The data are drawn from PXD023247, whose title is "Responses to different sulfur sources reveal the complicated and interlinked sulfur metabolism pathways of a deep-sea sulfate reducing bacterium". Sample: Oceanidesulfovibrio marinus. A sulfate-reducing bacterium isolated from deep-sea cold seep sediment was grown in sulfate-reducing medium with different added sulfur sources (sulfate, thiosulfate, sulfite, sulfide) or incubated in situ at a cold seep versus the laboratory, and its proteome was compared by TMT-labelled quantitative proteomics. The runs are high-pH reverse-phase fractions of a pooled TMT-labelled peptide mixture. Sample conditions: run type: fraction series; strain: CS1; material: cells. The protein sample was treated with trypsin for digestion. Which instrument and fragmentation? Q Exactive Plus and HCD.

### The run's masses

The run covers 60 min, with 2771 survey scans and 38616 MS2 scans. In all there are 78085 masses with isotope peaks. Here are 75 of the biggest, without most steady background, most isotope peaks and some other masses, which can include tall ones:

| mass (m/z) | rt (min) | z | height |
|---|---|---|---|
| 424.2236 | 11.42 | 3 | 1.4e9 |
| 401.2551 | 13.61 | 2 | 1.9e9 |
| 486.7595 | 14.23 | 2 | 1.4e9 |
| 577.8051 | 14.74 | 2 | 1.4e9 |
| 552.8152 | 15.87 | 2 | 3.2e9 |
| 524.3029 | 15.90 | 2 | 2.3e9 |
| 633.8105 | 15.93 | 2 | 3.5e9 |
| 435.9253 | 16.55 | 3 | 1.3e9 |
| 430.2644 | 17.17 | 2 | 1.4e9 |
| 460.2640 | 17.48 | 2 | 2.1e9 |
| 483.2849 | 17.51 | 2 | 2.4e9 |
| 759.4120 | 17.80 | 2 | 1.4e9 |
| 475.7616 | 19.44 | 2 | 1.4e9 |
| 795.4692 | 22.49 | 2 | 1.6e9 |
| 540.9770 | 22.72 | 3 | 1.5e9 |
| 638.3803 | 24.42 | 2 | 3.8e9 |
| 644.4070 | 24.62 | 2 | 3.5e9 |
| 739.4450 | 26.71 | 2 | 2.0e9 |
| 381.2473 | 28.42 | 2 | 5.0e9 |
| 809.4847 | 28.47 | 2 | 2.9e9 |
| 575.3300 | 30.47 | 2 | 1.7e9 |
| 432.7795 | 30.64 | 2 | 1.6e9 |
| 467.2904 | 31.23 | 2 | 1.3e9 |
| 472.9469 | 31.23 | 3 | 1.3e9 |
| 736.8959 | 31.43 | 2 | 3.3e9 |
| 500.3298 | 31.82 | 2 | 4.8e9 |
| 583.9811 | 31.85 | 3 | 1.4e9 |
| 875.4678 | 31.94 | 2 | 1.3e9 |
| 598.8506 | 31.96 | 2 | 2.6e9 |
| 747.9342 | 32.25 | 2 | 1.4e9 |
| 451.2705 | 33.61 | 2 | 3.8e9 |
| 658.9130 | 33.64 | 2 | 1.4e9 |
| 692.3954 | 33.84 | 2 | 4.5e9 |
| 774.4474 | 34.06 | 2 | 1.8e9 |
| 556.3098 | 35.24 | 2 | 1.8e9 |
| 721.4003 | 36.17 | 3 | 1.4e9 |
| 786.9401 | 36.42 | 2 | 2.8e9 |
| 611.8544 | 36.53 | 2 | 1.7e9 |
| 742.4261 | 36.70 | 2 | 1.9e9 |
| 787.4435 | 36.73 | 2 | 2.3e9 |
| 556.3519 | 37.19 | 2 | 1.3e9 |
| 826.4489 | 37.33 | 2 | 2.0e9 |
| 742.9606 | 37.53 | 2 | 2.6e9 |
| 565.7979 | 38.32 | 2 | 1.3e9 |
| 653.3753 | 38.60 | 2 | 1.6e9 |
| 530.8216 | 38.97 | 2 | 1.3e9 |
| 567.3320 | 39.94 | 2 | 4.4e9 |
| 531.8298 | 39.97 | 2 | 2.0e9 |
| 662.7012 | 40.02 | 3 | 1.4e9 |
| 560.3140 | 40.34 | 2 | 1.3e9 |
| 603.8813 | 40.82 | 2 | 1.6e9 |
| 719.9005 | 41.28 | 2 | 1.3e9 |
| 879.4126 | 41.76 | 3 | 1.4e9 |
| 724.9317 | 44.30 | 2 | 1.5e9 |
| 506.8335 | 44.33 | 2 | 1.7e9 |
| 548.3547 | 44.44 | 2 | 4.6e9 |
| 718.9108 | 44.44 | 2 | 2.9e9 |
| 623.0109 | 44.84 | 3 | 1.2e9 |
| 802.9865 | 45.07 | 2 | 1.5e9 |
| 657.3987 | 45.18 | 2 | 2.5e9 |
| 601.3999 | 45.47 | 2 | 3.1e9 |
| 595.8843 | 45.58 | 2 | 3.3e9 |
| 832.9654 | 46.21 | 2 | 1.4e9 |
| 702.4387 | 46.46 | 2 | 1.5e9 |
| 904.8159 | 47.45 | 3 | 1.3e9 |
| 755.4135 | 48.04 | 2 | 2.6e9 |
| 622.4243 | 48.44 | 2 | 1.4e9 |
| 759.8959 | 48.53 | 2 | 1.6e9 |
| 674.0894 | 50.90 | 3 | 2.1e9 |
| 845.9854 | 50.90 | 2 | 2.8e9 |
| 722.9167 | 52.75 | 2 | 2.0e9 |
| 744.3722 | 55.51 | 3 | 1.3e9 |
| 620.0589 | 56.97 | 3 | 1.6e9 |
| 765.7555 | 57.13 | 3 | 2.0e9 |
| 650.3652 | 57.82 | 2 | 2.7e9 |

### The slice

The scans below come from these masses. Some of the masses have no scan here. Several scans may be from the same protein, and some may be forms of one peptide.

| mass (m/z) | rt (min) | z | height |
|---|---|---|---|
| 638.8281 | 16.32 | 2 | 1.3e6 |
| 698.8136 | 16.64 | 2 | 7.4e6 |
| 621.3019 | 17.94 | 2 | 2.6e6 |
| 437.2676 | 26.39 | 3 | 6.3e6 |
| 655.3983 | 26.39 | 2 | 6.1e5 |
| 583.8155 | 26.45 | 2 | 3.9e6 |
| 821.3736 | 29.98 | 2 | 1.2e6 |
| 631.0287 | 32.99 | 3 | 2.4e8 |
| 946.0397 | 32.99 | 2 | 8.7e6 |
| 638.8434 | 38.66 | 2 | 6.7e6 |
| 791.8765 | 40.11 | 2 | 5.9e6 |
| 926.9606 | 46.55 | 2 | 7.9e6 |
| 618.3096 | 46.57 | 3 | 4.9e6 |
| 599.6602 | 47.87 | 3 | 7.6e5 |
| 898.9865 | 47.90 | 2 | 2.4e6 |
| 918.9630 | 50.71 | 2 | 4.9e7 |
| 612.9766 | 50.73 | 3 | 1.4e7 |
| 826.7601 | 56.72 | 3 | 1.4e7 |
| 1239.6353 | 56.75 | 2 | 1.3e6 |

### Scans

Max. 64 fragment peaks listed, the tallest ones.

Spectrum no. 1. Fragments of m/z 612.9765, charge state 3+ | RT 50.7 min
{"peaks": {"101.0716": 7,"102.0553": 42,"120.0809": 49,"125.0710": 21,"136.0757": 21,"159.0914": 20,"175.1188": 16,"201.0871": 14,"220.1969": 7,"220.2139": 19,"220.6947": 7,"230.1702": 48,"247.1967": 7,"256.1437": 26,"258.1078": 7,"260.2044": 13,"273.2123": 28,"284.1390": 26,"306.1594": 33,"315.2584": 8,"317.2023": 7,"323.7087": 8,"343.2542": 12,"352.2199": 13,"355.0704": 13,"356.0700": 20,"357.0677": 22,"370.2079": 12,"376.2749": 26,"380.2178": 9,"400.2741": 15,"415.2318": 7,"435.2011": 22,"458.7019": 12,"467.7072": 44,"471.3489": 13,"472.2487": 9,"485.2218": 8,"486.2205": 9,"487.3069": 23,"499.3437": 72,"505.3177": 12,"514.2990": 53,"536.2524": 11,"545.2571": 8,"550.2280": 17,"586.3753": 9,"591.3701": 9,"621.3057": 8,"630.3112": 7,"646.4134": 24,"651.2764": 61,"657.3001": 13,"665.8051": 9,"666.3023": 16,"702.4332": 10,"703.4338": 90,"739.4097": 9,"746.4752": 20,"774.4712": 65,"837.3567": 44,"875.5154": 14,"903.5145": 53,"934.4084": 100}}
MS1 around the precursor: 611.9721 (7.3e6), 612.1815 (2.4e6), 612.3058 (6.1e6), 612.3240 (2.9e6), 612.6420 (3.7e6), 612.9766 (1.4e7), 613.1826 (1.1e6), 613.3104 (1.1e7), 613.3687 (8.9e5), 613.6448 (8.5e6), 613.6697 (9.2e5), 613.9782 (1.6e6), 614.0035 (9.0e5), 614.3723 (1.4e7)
Candidate: [TMT6plex]-IGVFGAEPWTDEMR
Confidence in the match: firm
Protein: Phenylacetate-coenzyme A ligase (E8L03_02535, A0ABX6NE47)
Fragment ions: 102.0553 [immonium E] | 120.0809 [immonium F] | 159.0914 [immonium W] | 175.1188 [y1] | 201.0871 [int(AE)] | 230.1702 [whole tag] | 256.1437 [int(PW-CO)] | 258.1078 [int(GAE)] | 284.1390 [int(PW)] | 306.1594 [y2] | 315.2584 [a1] | 343.2542 [b1] | 400.2741 [b2] | 435.2011 [y3] | 458.7019 [y7-H2O^2] | 467.7072 [y7^2] | 471.3489 [a3] | 499.3437 [b3] | 550.2280 [y4] | 646.4134 [b4] | 651.2764 [y5] | 703.4338 [b5] | 746.4752 [a6] | 774.4712 [b6] | 837.3567 [y6] | 875.5154 [a7] | 903.5145 [b7] | 934.4084 [y7]

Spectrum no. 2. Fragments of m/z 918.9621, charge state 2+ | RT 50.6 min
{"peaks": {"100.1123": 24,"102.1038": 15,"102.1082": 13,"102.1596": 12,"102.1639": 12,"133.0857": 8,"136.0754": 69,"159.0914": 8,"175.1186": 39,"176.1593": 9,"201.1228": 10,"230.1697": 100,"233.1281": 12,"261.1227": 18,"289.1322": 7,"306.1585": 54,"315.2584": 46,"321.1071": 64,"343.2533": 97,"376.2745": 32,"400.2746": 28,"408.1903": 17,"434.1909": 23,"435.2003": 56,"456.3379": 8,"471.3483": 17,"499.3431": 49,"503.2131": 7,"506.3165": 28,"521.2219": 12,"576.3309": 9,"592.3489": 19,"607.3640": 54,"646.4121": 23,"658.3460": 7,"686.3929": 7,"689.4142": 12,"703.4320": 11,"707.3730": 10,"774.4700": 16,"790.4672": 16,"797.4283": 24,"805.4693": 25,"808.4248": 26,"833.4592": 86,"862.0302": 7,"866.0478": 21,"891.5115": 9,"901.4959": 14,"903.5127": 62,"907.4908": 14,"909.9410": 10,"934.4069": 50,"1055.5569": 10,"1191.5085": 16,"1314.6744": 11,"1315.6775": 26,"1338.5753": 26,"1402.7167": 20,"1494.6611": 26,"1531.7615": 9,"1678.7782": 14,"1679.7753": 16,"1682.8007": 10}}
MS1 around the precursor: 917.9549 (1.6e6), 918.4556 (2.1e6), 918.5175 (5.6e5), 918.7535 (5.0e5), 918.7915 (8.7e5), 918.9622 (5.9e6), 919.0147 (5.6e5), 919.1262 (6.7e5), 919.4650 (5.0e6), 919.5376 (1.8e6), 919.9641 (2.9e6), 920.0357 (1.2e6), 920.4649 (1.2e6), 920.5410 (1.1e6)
Same neutral mass as scan 1, in a different charge state and at about the same time. Recurring here: that scan's b4, b5, b6, b7, y1, y2, y3 and y7.
Candidate: [TMT6plex]-IGVFGAEPWTDEMR
Confidence in the match: firm
Protein: Phenylacetate-coenzyme A ligase (E8L03_02535, A0ABX6NE47)
Fragment ions: 159.0914 [immonium W] | 175.1186 [y1] | 230.1697 [whole tag] | 289.1322 [y2-NH3] | 306.1585 [y2] | 315.2584 [a1] | 343.2533 [b1] | 400.2746 [b2] | 435.2003 [y3] | 471.3483 [a3] | 499.3431 [b3] | 646.4121 [b4] | 703.4320 [b5] | 774.4700 [b6] | 903.5127 [b7] | 934.4069 [y7] | 1191.5085 [y10] | 1338.5753 [y11] | 1402.7167 [b11] | 1494.6611 [y13] | 1531.7615 [b12]

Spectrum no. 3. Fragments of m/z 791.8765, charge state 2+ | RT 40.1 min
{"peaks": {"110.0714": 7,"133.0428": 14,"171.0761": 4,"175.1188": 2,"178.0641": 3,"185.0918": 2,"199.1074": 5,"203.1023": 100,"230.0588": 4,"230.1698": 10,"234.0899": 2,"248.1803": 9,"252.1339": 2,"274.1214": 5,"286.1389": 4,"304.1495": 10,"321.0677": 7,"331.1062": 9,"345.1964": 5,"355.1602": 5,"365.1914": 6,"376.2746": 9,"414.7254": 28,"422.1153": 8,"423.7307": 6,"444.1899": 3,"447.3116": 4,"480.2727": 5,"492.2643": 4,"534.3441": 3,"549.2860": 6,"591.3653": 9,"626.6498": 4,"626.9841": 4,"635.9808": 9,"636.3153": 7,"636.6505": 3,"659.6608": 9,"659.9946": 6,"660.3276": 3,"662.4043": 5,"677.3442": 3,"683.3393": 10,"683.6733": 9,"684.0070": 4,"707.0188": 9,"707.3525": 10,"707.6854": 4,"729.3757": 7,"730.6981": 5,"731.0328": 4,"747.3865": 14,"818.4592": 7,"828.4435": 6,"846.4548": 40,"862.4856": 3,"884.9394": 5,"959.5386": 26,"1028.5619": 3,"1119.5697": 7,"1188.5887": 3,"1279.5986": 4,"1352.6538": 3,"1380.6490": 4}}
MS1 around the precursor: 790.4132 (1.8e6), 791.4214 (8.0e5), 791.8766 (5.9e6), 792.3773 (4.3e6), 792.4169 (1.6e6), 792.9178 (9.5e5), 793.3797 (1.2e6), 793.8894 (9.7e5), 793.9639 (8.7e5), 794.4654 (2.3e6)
Candidate: [TMT6plex]-DFGPTVIC[Carbamidomethyl]C[Carbamidomethyl]TPS
Confidence in the match: firm
Protein: Phenylacetate-coenzyme A ligase (E8L03_02535, A0ABX6NE47)
Fragment ions: 133.0428 [immonium C(cam)] | 185.0918 [y2-H2O] | 199.1074 [int(PT)] | 203.1023 [y2] | 230.1698 [whole tag] | 274.1214 [int(IC[Carbamidomethyl])] | 286.1389 [y3-H2O] | 304.1495 [y3] | 321.0677 [int(C[Carbamidomethyl]C[Carbamidomethyl])] | 345.1964 [b1] | 422.1153 [int(C[Carbamidomethyl]C[Carbamidomethyl]T)] | 492.2643 [b2] | 549.2860 [b3] | 729.3757 [b5-H2O] | 747.3865 [b5] | 818.4592 [a6] | 828.4435 [b6-H2O] | 846.4548 [b6] | 959.5386 [b7] | 1119.5697 [b8] | 1279.5986 [b9] | 1352.6538 [a10] | 1380.6490 [b10]

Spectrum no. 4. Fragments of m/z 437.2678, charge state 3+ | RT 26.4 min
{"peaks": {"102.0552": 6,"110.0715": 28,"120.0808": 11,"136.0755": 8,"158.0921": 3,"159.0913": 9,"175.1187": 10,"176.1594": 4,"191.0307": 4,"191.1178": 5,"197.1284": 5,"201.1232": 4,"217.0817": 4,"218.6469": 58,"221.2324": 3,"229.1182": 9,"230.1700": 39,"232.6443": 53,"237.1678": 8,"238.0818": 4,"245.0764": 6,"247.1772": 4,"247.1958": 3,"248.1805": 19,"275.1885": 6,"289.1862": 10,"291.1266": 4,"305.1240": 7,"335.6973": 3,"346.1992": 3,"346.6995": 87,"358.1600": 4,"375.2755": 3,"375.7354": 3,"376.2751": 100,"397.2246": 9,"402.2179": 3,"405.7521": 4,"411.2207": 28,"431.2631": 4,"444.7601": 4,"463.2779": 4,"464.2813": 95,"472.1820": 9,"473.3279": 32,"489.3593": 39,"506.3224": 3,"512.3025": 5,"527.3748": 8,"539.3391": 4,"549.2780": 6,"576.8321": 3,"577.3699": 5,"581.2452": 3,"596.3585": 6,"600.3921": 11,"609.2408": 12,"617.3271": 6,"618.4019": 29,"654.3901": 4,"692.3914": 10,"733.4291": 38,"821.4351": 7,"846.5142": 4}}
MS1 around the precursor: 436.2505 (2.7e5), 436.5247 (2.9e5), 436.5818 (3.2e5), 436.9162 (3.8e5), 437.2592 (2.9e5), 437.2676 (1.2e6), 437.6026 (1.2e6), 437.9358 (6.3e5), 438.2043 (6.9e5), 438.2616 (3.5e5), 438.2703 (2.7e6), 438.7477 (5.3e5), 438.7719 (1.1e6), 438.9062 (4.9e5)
Candidate: [TMT6plex]-PHLDELK[TMT6plex]
Confidence in the match: firm
Protein: 4Fe-4S dicluster domain-containing protein (DQK91_21730, A0A6P1ZAH7)
Fragment ions: 102.0552 [immonium E] | 110.0715 [immonium H] | 201.1232 [int(LD-CO)] | 217.0817 [int(DE-CO)] | 229.1182 [int(LD)] | 230.1700 [whole tag] | 232.6443 [b2^2] | 245.0764 [int(DE)] | 289.1862 [b3^2] | 346.6995 [b4^2] | 358.1600 [int(LDE)] | 376.2751 [y1] | 402.2179 [b5-H2O^2] | 411.2207 [b5^2] | 431.2631 [parent-H2O^3] | 464.2813 [b2] | 489.3593 [y2] | 577.3699 [b3] | 600.3921 [y3-H2O] | 618.4019 [y3] | 692.3914 [b4] | 733.4291 [y4] | 821.4351 [b5] | 846.5142 [y5]

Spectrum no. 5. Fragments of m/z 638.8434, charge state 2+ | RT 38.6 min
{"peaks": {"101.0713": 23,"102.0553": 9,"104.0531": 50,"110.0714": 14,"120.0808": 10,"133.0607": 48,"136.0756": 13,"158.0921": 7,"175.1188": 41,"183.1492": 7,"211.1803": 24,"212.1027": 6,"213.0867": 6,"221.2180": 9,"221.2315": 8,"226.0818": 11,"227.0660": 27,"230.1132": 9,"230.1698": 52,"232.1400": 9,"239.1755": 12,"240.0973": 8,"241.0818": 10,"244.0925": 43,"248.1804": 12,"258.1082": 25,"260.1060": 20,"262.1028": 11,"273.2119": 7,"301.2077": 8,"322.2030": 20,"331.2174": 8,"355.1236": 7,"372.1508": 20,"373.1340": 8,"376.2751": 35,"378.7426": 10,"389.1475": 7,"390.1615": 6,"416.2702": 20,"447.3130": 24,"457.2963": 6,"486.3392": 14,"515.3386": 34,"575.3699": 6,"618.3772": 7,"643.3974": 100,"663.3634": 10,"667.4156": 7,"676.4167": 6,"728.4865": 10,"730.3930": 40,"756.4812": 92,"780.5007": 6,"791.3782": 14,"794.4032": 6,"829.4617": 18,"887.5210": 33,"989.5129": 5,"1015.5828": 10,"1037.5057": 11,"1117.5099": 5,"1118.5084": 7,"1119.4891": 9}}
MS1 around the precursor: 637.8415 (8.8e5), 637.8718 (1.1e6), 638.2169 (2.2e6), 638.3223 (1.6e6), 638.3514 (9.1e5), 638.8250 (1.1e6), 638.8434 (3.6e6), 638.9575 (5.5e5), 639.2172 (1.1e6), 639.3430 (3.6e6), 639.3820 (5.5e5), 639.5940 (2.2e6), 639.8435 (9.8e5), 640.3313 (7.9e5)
Candidate: [TMT6plex]-SVVQLMQEN
Confidence in the match: firm
Protein: 4Fe-4S dicluster domain-containing protein (DQK91_21730, A0A6P1ZAH7)
Fragment ions: 101.0713 [immonium Q] | 102.0553 [immonium E] | 104.0531 [immonium M] | 133.0607 [y1] | 230.1132 [int(QE-CO)] | 230.1698 [whole tag] | 240.0973 [int(QE-H2O)] | 244.0925 [y2-H2O] | 258.1082 [int(QE)] | 260.1060 [int(MQ)] | 262.1028 [y2] | 372.1508 [y3-H2O] | 373.1340 [y3-NH3] | 389.1475 [int(MQE)] | 390.1615 [y3] | 416.2702 [b2] | 515.3386 [b3] | 643.3974 [b4] | 728.4865 [a5] | 756.4812 [b5] | 887.5210 [b6] | 1015.5828 [b7]

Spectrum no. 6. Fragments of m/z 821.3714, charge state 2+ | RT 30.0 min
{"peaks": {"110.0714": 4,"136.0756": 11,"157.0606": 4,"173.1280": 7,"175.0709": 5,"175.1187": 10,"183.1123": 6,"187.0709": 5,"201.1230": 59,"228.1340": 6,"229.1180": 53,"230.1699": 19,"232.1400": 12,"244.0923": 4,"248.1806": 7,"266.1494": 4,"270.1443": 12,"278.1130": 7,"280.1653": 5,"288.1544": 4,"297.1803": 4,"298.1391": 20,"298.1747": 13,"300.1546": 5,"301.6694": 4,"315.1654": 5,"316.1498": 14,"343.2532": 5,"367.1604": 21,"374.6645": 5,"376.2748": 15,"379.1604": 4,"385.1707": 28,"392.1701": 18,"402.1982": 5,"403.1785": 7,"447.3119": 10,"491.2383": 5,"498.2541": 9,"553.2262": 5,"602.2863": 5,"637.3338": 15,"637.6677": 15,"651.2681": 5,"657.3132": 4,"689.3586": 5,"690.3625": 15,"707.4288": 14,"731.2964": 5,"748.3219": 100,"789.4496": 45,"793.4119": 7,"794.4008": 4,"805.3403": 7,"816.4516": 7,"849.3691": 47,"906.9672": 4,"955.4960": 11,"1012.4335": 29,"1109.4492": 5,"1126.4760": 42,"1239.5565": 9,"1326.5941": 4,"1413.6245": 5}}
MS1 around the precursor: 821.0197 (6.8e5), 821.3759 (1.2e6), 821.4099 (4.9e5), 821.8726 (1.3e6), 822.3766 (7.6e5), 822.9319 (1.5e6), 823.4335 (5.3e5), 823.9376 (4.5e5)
Candidate: DLSSLNYTPC[Carbamidomethyl]VC[Carbamidomethyl]GR
Confidence in the match: firm
Protein: Phenylacetate-coenzyme A ligase (E8L03_02535, A0ABX6NE47)
Fragment ions: 136.0756 [immonium Y] | 157.0606 [int(SS-H2O)] | 175.0709 [int(SS)] | 175.1187 [y1] | 201.1230 [a2] | 228.1340 [int(LN)] | 229.1180 [b2] | 232.1400 [y2] | 278.1130 [int(NY)] | 288.1544 [a3] | 298.1391 [b3-H2O] | 315.1654 [int(SLN)] | 316.1498 [b3] | 379.1604 [int(NYT)] | 385.1707 [b4-H2O] | 392.1701 [y3] | 402.1982 [int(SSLN)] | 403.1785 [b4] | 491.2383 [y4] | 498.2541 [b5-H2O] | 651.2681 [y5] | 731.2964 [y6-NH3] | 748.3219 [y6] | 849.3691 [y7] | 1012.4335 [y8] | 1109.4492 [y9-NH3] | 1126.4760 [y9] | 1239.5565 [y10] | 1326.5941 [y11] | 1413.6245 [y12]

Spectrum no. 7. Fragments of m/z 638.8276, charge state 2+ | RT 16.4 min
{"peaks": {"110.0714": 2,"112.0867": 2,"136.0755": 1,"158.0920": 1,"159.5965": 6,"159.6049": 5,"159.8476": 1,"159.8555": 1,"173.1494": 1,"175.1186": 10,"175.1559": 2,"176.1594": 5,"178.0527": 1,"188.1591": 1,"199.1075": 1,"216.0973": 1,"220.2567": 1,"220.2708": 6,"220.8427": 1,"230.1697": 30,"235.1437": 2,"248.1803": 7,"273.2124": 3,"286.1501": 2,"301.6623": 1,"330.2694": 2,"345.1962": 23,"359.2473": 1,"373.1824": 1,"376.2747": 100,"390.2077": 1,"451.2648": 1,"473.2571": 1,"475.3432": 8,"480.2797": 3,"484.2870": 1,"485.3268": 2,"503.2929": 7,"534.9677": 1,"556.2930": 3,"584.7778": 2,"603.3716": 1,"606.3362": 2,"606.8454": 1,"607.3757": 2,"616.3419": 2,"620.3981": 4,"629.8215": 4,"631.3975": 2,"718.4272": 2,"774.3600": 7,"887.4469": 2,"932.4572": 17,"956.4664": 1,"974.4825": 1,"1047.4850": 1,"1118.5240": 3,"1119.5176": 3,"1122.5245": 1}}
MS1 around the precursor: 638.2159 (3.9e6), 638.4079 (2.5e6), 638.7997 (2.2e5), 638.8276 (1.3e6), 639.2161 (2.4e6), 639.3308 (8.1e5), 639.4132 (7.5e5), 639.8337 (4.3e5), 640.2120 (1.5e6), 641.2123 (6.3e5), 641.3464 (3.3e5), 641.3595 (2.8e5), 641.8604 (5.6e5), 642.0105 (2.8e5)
Candidate: [TMT6plex]-DPNW[Dioxidation]LSQR
Confidence in the match: good
Protein: 4Fe-4S dicluster domain-containing protein (DQK91_21730, A0A6P1ZAH7)
Fragment ions: 112.0867 [immonium R-NH3] | 158.0920 [y1-NH3] | 175.1186 [y1] | 230.1697 [whole tag] | 286.1501 [y2-NH3] | 345.1962 [b1] | 373.1824 [y3-NH3] | 390.2077 [y3] | 503.2929 [y4] | 556.2930 [b3] | 629.8215 [parent-H2O^2] | 774.3600 [b4] | 887.4469 [b5] | 932.4572 [y7] | 956.4664 [b6-H2O] | 974.4825 [b6]

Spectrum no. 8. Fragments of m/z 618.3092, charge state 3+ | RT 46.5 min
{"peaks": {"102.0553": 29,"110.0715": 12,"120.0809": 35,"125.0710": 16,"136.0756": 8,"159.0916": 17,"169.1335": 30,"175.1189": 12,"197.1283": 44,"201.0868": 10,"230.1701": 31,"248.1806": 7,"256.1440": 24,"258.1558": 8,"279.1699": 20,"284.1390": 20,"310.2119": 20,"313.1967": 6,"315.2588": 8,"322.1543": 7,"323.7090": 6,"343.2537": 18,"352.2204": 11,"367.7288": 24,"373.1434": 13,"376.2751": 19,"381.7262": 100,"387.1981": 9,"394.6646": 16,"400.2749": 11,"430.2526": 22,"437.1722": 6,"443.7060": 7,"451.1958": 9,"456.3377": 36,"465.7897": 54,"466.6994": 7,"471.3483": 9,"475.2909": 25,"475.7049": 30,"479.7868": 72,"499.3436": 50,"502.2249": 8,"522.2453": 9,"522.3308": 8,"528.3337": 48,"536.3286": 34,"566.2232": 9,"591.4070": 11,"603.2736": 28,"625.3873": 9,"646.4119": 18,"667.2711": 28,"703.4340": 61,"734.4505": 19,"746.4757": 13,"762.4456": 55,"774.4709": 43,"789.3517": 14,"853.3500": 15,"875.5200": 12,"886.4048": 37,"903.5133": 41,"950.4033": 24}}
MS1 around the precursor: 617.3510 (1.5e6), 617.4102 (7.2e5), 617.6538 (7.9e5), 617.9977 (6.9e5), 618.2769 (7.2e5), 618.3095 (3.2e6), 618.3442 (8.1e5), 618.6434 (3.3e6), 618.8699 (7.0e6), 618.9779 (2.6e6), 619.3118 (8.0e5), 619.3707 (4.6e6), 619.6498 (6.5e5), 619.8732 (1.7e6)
Relative to scan 2, the neutral mass is about 16.00 Da heavier. Shared peaks include that scan's b1, b2, b3, b4, b5, b6, b7 and y1. Shifted by that mass: that scan's y2 to 322.1543, y3 to 451.1958, y7 to 950.4033.
Candidate: [TMT6plex]-IGVFGAEPWTDEM[Oxidation]R
Confidence in the match: firm
Protein: Phenylacetate-coenzyme A ligase (E8L03_02535, A0ABX6NE47)
Fragment ions: 102.0553 [immonium E] | 120.0809 [immonium F] | 159.0916 [immonium W] | 175.1189 [y1] | 230.1701 [whole tag] | 258.1558 [y2-CH4SO] | 315.2588 [a1] | 322.1543 [y2] | 343.2537 [b1] | 387.1981 [y3-CH4SO] | 400.2749 [b2] | 443.7060 [y7-CH4SO^2] | 451.1958 [y3] | 466.6994 [y7-H2O^2] | 471.3483 [a3] | 475.7049 [y7^2] | 499.3436 [b3] | 502.2249 [y4-CH4SO] | 566.2232 [y4] | 603.2736 [y5-CH4SO] | 646.4119 [b4] | 667.2711 [y5] | 703.4340 [b5] | 746.4757 [a6] | 774.4709 [b6] | 789.3517 [y6-CH4SO] | 853.3500 [y6] | 875.5200 [a7] | 886.4048 [y7-CH4SO] | 903.5133 [b7] | 950.4033 [y7]

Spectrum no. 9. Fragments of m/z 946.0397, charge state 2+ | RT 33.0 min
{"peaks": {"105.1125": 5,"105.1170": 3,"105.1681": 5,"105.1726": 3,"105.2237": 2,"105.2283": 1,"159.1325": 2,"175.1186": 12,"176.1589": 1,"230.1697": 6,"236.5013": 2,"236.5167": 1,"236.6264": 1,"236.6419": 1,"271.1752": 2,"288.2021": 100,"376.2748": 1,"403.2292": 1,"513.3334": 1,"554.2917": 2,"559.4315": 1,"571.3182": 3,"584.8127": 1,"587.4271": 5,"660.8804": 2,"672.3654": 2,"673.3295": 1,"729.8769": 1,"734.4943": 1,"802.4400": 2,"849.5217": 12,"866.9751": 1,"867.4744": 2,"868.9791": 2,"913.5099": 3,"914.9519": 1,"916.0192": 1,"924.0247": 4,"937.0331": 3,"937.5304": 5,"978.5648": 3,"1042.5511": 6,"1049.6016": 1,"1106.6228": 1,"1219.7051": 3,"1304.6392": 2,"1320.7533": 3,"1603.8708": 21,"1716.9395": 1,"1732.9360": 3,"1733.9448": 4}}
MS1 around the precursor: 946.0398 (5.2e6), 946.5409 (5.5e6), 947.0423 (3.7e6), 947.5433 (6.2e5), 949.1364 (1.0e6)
Candidate: [TMT6plex]-K[TMT6plex]FDEAGITPADIR
Confidence in the match: firm
Protein: Phenylacetate-coenzyme A ligase (E8L03_02535, A0ABX6NE47)
Fragment ions: 175.1186 [y1] | 230.1697 [whole tag] | 271.1752 [y2-NH3] | 288.2021 [y2] | 403.2292 [y3] | 554.2917 [y5-NH3] | 559.4315 [a1] | 571.3182 [y5] | 587.4271 [b1] | 660.8804 [b8^2] | 672.3654 [y6] | 734.4943 [b2] | 802.4400 [b11^2] | 849.5217 [b3] | 913.5099 [y9] | 937.0331 [parent-H2O^2] | 937.5304 [parent-NH3^2] | 978.5648 [b4] | 1042.5511 [y10] | 1049.6016 [b5] | 1106.6228 [b6] | 1219.7051 [b7] | 1304.6392 [y12] | 1320.7533 [b8] | 1603.8708 [b11] | 1716.9395 [b12]

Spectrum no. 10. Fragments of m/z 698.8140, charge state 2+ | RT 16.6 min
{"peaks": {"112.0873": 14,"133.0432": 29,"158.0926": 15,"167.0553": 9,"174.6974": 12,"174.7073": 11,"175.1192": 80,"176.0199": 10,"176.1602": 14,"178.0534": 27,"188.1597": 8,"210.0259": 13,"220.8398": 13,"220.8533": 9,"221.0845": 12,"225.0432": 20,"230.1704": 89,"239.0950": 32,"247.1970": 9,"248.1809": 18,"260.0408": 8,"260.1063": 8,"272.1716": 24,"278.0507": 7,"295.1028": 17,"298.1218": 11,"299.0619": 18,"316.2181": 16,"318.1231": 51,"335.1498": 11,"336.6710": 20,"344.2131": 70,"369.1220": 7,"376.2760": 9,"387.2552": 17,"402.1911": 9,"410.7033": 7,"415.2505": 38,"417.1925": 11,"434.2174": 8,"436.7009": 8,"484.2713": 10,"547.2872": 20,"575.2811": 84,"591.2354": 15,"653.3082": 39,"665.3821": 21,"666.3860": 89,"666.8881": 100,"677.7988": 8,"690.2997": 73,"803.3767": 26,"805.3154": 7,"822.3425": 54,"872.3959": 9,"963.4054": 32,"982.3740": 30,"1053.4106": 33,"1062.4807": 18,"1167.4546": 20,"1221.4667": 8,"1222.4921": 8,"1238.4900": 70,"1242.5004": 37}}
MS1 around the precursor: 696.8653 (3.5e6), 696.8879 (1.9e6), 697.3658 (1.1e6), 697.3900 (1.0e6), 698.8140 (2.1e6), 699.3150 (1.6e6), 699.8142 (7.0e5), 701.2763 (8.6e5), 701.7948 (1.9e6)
Candidate: [TMT6plex]-NAC[Carbamidomethyl]PMC[Carbamidomethyl]VC[Carbamidomethyl]R
Confidence in the match: firm
Protein: 4Fe-4S dicluster domain-containing protein (DQK91_21730, A0A6P1ZAH7)
Fragment ions: 112.0873 [immonium R-NH3] | 133.0432 [immonium C(cam)] | 158.0926 [y1-NH3] | 175.1192 [y1] | 230.1704 [whole tag] | 260.1063 [int(C[Carbamidomethyl]V)] | 316.2181 [a1] | 318.1231 [y2-NH3] | 335.1498 [y2] | 344.2131 [b1] | 387.2552 [a2] | 415.2505 [b2] | 417.1925 [y3-NH3] | 434.2174 [y3] | 547.2872 [a3] | 575.2811 [b3] | 690.2997 [parent-NH3^2] | 803.3767 [b5] | 805.3154 [y6-NH3] | 822.3425 [y6] | 963.4054 [b6] | 982.3740 [y7] | 1053.4106 [y8] | 1062.4807 [b7]

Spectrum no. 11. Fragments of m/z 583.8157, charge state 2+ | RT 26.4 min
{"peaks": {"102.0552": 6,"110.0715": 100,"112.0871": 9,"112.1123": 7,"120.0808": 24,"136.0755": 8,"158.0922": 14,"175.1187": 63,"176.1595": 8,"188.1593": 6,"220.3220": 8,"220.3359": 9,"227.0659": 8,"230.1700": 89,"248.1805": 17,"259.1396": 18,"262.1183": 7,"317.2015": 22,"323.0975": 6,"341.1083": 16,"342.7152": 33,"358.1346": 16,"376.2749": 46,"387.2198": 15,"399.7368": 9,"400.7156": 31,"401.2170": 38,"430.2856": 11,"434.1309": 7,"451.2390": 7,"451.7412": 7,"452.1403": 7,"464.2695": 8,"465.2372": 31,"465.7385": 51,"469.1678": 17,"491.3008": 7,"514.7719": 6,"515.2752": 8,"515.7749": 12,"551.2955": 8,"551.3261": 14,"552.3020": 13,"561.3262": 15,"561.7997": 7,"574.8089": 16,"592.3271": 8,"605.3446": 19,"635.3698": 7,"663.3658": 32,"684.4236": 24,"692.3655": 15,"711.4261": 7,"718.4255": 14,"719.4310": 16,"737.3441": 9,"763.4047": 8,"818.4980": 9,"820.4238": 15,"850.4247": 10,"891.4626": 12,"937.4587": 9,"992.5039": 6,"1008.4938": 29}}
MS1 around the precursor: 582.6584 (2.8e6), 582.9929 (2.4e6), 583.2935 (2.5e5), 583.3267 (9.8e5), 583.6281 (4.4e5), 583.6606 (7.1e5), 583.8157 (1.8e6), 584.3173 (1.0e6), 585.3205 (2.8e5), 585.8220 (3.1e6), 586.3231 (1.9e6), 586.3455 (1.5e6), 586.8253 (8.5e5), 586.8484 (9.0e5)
Candidate: [TMT6plex]-SLMMAGATR
Confidence in the match: firm
Protein: Phenylacetate-coenzyme A ligase (E8L03_02535, A0ABX6NE47)
Fragment ions: 112.0871 [immonium R-NH3] | 158.0922 [y1-NH3] | 175.1187 [y1] | 230.1700 [whole tag] | 259.1396 [y2-NH3] | 317.2015 [b1] | 430.2856 [b2] | 561.3262 [b3] | 574.8089 [parent-H2O^2] | 692.3655 [b4] | 737.3441 [y7] | 763.4047 [b5] | 820.4238 [b6] | 850.4247 [y8] | 891.4626 [b7] | 992.5039 [b8]

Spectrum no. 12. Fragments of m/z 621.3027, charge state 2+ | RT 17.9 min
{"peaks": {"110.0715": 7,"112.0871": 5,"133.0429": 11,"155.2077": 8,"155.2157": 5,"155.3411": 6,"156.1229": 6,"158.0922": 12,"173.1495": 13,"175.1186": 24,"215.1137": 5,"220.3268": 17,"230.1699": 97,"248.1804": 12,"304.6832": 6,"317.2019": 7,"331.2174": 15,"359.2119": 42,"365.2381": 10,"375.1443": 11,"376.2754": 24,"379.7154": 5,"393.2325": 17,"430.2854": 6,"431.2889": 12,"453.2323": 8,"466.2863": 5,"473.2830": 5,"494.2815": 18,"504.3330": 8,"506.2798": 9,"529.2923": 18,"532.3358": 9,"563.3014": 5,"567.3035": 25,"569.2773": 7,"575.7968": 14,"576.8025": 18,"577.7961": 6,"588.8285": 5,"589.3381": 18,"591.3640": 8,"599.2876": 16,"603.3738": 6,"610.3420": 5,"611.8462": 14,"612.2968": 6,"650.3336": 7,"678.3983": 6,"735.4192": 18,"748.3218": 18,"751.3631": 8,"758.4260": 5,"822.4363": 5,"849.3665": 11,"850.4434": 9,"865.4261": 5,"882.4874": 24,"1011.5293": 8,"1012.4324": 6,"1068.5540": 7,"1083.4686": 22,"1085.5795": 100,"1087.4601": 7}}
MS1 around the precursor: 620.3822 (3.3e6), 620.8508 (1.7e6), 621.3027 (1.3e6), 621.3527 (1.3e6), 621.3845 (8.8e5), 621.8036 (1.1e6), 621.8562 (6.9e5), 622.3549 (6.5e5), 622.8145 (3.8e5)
Compared with scan 6, the neutral mass is about 400.14 Da lighter. Shared peaks include that scan's y1, y6 and y7.
Candidate: [TMT6plex]-YTPC[Carbamidomethyl]VC[Carbamidomethyl]GR
Confidence in the match: firm
Protein: Phenylacetate-coenzyme A ligase (E8L03_02535, A0ABX6NE47)
Fragment ions: 112.0871 [immonium R-NH3] | 133.0429 [immonium C(cam)] | 158.0922 [y1-NH3] | 175.1186 [y1] | 215.1137 [y2-NH3] | 230.1699 [whole tag] | 365.2381 [a1] | 375.1443 [y3-NH3] | 393.2325 [b1] | 466.2863 [a2] | 494.2815 [b2] | 612.2968 [parent-H2O^2] | 748.3218 [y6] | 751.3631 [b4] | 849.3665 [y7]

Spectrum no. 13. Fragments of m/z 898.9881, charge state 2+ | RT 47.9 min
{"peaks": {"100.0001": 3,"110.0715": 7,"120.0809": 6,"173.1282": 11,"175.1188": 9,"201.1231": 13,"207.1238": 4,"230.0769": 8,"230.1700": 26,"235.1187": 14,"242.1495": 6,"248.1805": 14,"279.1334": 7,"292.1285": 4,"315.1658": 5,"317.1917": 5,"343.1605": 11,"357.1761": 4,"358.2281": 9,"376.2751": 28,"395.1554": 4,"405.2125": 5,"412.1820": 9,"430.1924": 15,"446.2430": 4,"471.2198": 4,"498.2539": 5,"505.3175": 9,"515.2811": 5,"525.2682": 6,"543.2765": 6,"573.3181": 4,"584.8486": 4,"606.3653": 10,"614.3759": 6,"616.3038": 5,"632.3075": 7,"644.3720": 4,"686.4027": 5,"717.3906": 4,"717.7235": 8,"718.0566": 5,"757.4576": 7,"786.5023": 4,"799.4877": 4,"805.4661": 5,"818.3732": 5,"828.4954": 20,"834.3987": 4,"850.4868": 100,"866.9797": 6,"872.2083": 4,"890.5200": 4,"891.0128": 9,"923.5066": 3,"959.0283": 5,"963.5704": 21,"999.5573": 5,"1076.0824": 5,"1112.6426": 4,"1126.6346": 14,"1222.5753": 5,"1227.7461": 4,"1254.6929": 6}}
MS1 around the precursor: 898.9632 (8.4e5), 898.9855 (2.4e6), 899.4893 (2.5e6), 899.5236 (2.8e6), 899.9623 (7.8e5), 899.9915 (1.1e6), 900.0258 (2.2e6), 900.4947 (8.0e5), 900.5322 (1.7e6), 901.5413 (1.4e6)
Candidate: SLNDLQYLPFTEK[TMT6plex]
Confidence in the match: firm
Protein: Phenylacetate-coenzyme A ligase (E8L03_02535, A0ABX6NE47)
Fragment ions: 120.0809 [immonium F] | 173.1282 [a2] | 201.1231 [b2] | 230.0769 [int(ND)] | 230.1700 [whole tag] | 242.1495 [int(LQ)] | 292.1285 [int(QY)] | 315.1658 [b3] | 343.1605 [int(LND)] | 357.1761 [int(DLQ)] | 376.2751 [y1] | 405.2125 [int(LQY)] | 412.1820 [b4-H2O] | 430.1924 [b4] | 471.2198 [int(NDLQ)] | 505.3175 [y2] | 515.2811 [a5] | 525.2682 [b5-H2O] | 543.2765 [b5] | 606.3653 [y3] | 834.3987 [b7] | 850.4868 [y5] | 963.5704 [y6] | 1126.6346 [y7] | 1254.6929 [y8]

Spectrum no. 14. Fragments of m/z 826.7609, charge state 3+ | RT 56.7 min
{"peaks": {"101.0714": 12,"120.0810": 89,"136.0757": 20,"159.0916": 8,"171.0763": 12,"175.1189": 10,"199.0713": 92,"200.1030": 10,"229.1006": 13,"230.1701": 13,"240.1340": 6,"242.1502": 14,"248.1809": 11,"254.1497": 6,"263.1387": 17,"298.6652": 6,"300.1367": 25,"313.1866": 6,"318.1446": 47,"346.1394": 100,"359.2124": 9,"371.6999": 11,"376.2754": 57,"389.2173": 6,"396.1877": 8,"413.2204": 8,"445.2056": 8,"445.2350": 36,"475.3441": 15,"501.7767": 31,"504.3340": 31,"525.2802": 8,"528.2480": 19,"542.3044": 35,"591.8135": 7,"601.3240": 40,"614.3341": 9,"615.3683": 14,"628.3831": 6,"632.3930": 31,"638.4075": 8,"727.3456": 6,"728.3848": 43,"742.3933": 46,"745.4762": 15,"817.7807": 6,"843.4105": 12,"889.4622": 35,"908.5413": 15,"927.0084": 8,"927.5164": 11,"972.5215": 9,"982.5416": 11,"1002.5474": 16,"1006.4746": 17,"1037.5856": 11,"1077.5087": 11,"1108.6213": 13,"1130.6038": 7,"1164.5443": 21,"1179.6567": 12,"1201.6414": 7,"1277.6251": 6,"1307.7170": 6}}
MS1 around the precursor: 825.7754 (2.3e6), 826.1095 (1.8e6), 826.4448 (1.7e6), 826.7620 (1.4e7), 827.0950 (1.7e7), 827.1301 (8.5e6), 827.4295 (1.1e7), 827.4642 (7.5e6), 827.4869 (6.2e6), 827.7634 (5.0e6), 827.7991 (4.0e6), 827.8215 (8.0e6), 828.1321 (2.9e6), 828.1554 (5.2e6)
Candidate: [TMT6plex]-EPSAQFLQALSAYDWPGNVR
Confidence in the match: firm
Protein: Sigma-54-dependent Fis family transcriptional regulator (E8L03_20155, A0ABX6NMZ3)
Fragment ions: 101.0714 [immonium Q] | 120.0810 [immonium F] | 136.0757 [immonium Y] | 159.0916 [immonium W] | 175.1189 [y1] | 230.1701 [whole tag] | 313.1866 [int(LQA)] | 359.2124 [b1] | 389.2173 [int(QFL)] | 542.3044 [y5] | 614.3341 [b4] | 728.3848 [y6] | 742.3933 [b5] | 843.4105 [y7] | 889.4622 [b6] | 1002.5474 [b7] | 1006.4746 [y8] | 1077.5087 [y9] | 1130.6038 [b8] | 1164.5443 [y10] | 1201.6414 [b9] | 1277.6251 [y11]
Probable second peptide in the scan: [TMT6plex]-GIIDAGTDIDALITDQYVK[TMT6plex] (3+, m/z 827.13): 376.2754 [y1] | 475.3441 [y2] | 628.3831 [b4] | 638.4075 [y3] | 972.5215 [b8] | 982.5416 [y6]

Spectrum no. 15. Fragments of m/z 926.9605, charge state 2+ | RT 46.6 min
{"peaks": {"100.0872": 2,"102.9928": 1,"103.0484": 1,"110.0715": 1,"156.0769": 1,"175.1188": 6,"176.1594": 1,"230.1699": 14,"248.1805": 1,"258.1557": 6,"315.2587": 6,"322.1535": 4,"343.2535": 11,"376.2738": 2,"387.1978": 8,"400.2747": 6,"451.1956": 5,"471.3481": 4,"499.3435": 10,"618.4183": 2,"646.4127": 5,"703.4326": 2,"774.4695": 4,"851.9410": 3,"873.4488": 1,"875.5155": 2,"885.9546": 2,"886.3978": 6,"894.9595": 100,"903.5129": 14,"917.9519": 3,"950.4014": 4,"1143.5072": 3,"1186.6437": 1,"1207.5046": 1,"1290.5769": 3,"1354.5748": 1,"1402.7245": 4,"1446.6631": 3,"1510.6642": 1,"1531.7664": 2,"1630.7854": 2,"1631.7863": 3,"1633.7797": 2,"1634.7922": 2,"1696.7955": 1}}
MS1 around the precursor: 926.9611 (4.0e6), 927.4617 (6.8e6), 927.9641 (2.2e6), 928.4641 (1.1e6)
The same neutral mass as scan 8, in a different charge state and at about the same time. The peaks in common include that scan's b4, b5, b6, b7, y1, y2, y3 and y7.
Candidate: [TMT6plex]-IGVFGAEPWTDEM[Oxidation]R
Confidence in the match: firm
Protein: Phenylacetate-coenzyme A ligase (E8L03_02535, A0ABX6NE47)
Fragment ions: 175.1188 [y1] | 230.1699 [whole tag] | 258.1557 [y2-CH4SO] | 315.2587 [a1] | 322.1535 [y2] | 343.2535 [b1] | 387.1978 [y3-CH4SO] | 400.2747 [b2] | 451.1956 [y3] | 471.3481 [a3] | 499.3435 [b3] | 618.4183 [a4] | 646.4127 [b4] | 703.4326 [b5] | 774.4695 [b6] | 875.5155 [a7] | 894.9595 [parent-CH4SO^2] | 903.5129 [b7] | 917.9519 [parent-H2O^2] | 950.4014 [y7] | 1143.5072 [y10-CH4SO] | 1186.6437 [b9] | 1207.5046 [y10] | 1290.5769 [y11-CH4SO] | 1354.5748 [y11] | 1402.7245 [b11] | 1446.6631 [y13-CH4SO] | 1510.6642 [y13] | 1531.7664 [b12]

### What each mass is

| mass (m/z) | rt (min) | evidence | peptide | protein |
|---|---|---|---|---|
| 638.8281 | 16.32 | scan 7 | [TMT6plex]-DPNW[Dioxidation]LSQR | 4Fe-4S dicluster domain-containing protein (A0A6P1ZAH7) |
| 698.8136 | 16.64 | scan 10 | [TMT6plex]-NAC[Carbamidomethyl]PMC[Carbamidomethyl]VC[Carbamidomethyl]R | 4Fe-4S dicluster domain-containing protein (A0A6P1ZAH7) |
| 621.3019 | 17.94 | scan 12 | [TMT6plex]-YTPC[Carbamidomethyl]VC[Carbamidomethyl]GR | Phenylacetate-coenzyme A ligase (A0ABX6NE47) |
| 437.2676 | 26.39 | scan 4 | [TMT6plex]-PHLDELK[TMT6plex] | 4Fe-4S dicluster domain-containing protein (A0A6P1ZAH7) |
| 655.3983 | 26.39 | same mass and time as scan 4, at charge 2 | [TMT6plex]-PHLDELK[TMT6plex] | 4Fe-4S dicluster domain-containing protein (A0A6P1ZAH7) |
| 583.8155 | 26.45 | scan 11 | [TMT6plex]-SLMMAGATR | Phenylacetate-coenzyme A ligase (A0ABX6NE47) |
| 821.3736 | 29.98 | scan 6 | DLSSLNYTPC[Carbamidomethyl]VC[Carbamidomethyl]GR | Phenylacetate-coenzyme A ligase (A0ABX6NE47) |
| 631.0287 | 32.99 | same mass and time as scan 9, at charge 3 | [TMT6plex]-K[TMT6plex]FDEAGITPADIR | Phenylacetate-coenzyme A ligase (A0ABX6NE47) |
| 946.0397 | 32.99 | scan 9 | [TMT6plex]-K[TMT6plex]FDEAGITPADIR | Phenylacetate-coenzyme A ligase (A0ABX6NE47) |
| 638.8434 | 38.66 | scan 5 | [TMT6plex]-SVVQLMQEN | 4Fe-4S dicluster domain-containing protein (A0A6P1ZAH7) |
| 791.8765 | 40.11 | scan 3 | [TMT6plex]-DFGPTVIC[Carbamidomethyl]C[Carbamidomethyl]TPS | Phenylacetate-coenzyme A ligase (A0ABX6NE47) |
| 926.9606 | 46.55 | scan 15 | [TMT6plex]-IGVFGAEPWTDEM[Oxidation]R | Phenylacetate-coenzyme A ligase (A0ABX6NE47) |
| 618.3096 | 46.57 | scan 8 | [TMT6plex]-IGVFGAEPWTDEM[Oxidation]R | Phenylacetate-coenzyme A ligase (A0ABX6NE47) |
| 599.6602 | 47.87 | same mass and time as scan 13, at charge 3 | SLNDLQYLPFTEK[TMT6plex] | Phenylacetate-coenzyme A ligase (A0ABX6NE47) |
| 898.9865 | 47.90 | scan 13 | SLNDLQYLPFTEK[TMT6plex] | Phenylacetate-coenzyme A ligase (A0ABX6NE47) |
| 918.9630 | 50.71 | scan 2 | [TMT6plex]-IGVFGAEPWTDEMR | Phenylacetate-coenzyme A ligase (A0ABX6NE47) |
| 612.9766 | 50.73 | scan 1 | [TMT6plex]-IGVFGAEPWTDEMR | Phenylacetate-coenzyme A ligase (A0ABX6NE47) |
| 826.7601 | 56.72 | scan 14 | [TMT6plex]-EPSAQFLQALSAYDWPGNVR | Sigma-54-dependent Fis family transcriptional regulator (A0ABX6NMZ3) |
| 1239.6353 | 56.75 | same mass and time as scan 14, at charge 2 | [TMT6plex]-EPSAQFLQALSAYDWPGNVR | Sigma-54-dependent Fis family transcriptional regulator (A0ABX6NMZ3) |

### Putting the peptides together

- Scans 1, 2, 3, 6, 8, 9, 11, 12, 13 and 15: 7 peptides of Phenylacetate-coenzyme A ligase (E8L03_02535, A0ABX6NE47). These scans cover residues 40-65, 117-125, 172-183, 206-219 and 302-315 of its 433 residues.
- Scans 4, 5, 7 and 10: 4 peptides of 4Fe-4S dicluster domain-containing protein (DQK91_21730, A0A6P1ZAH7). These scans cover residues 2-8, 80-88, 214-222 and 231-238 of its 319 residues.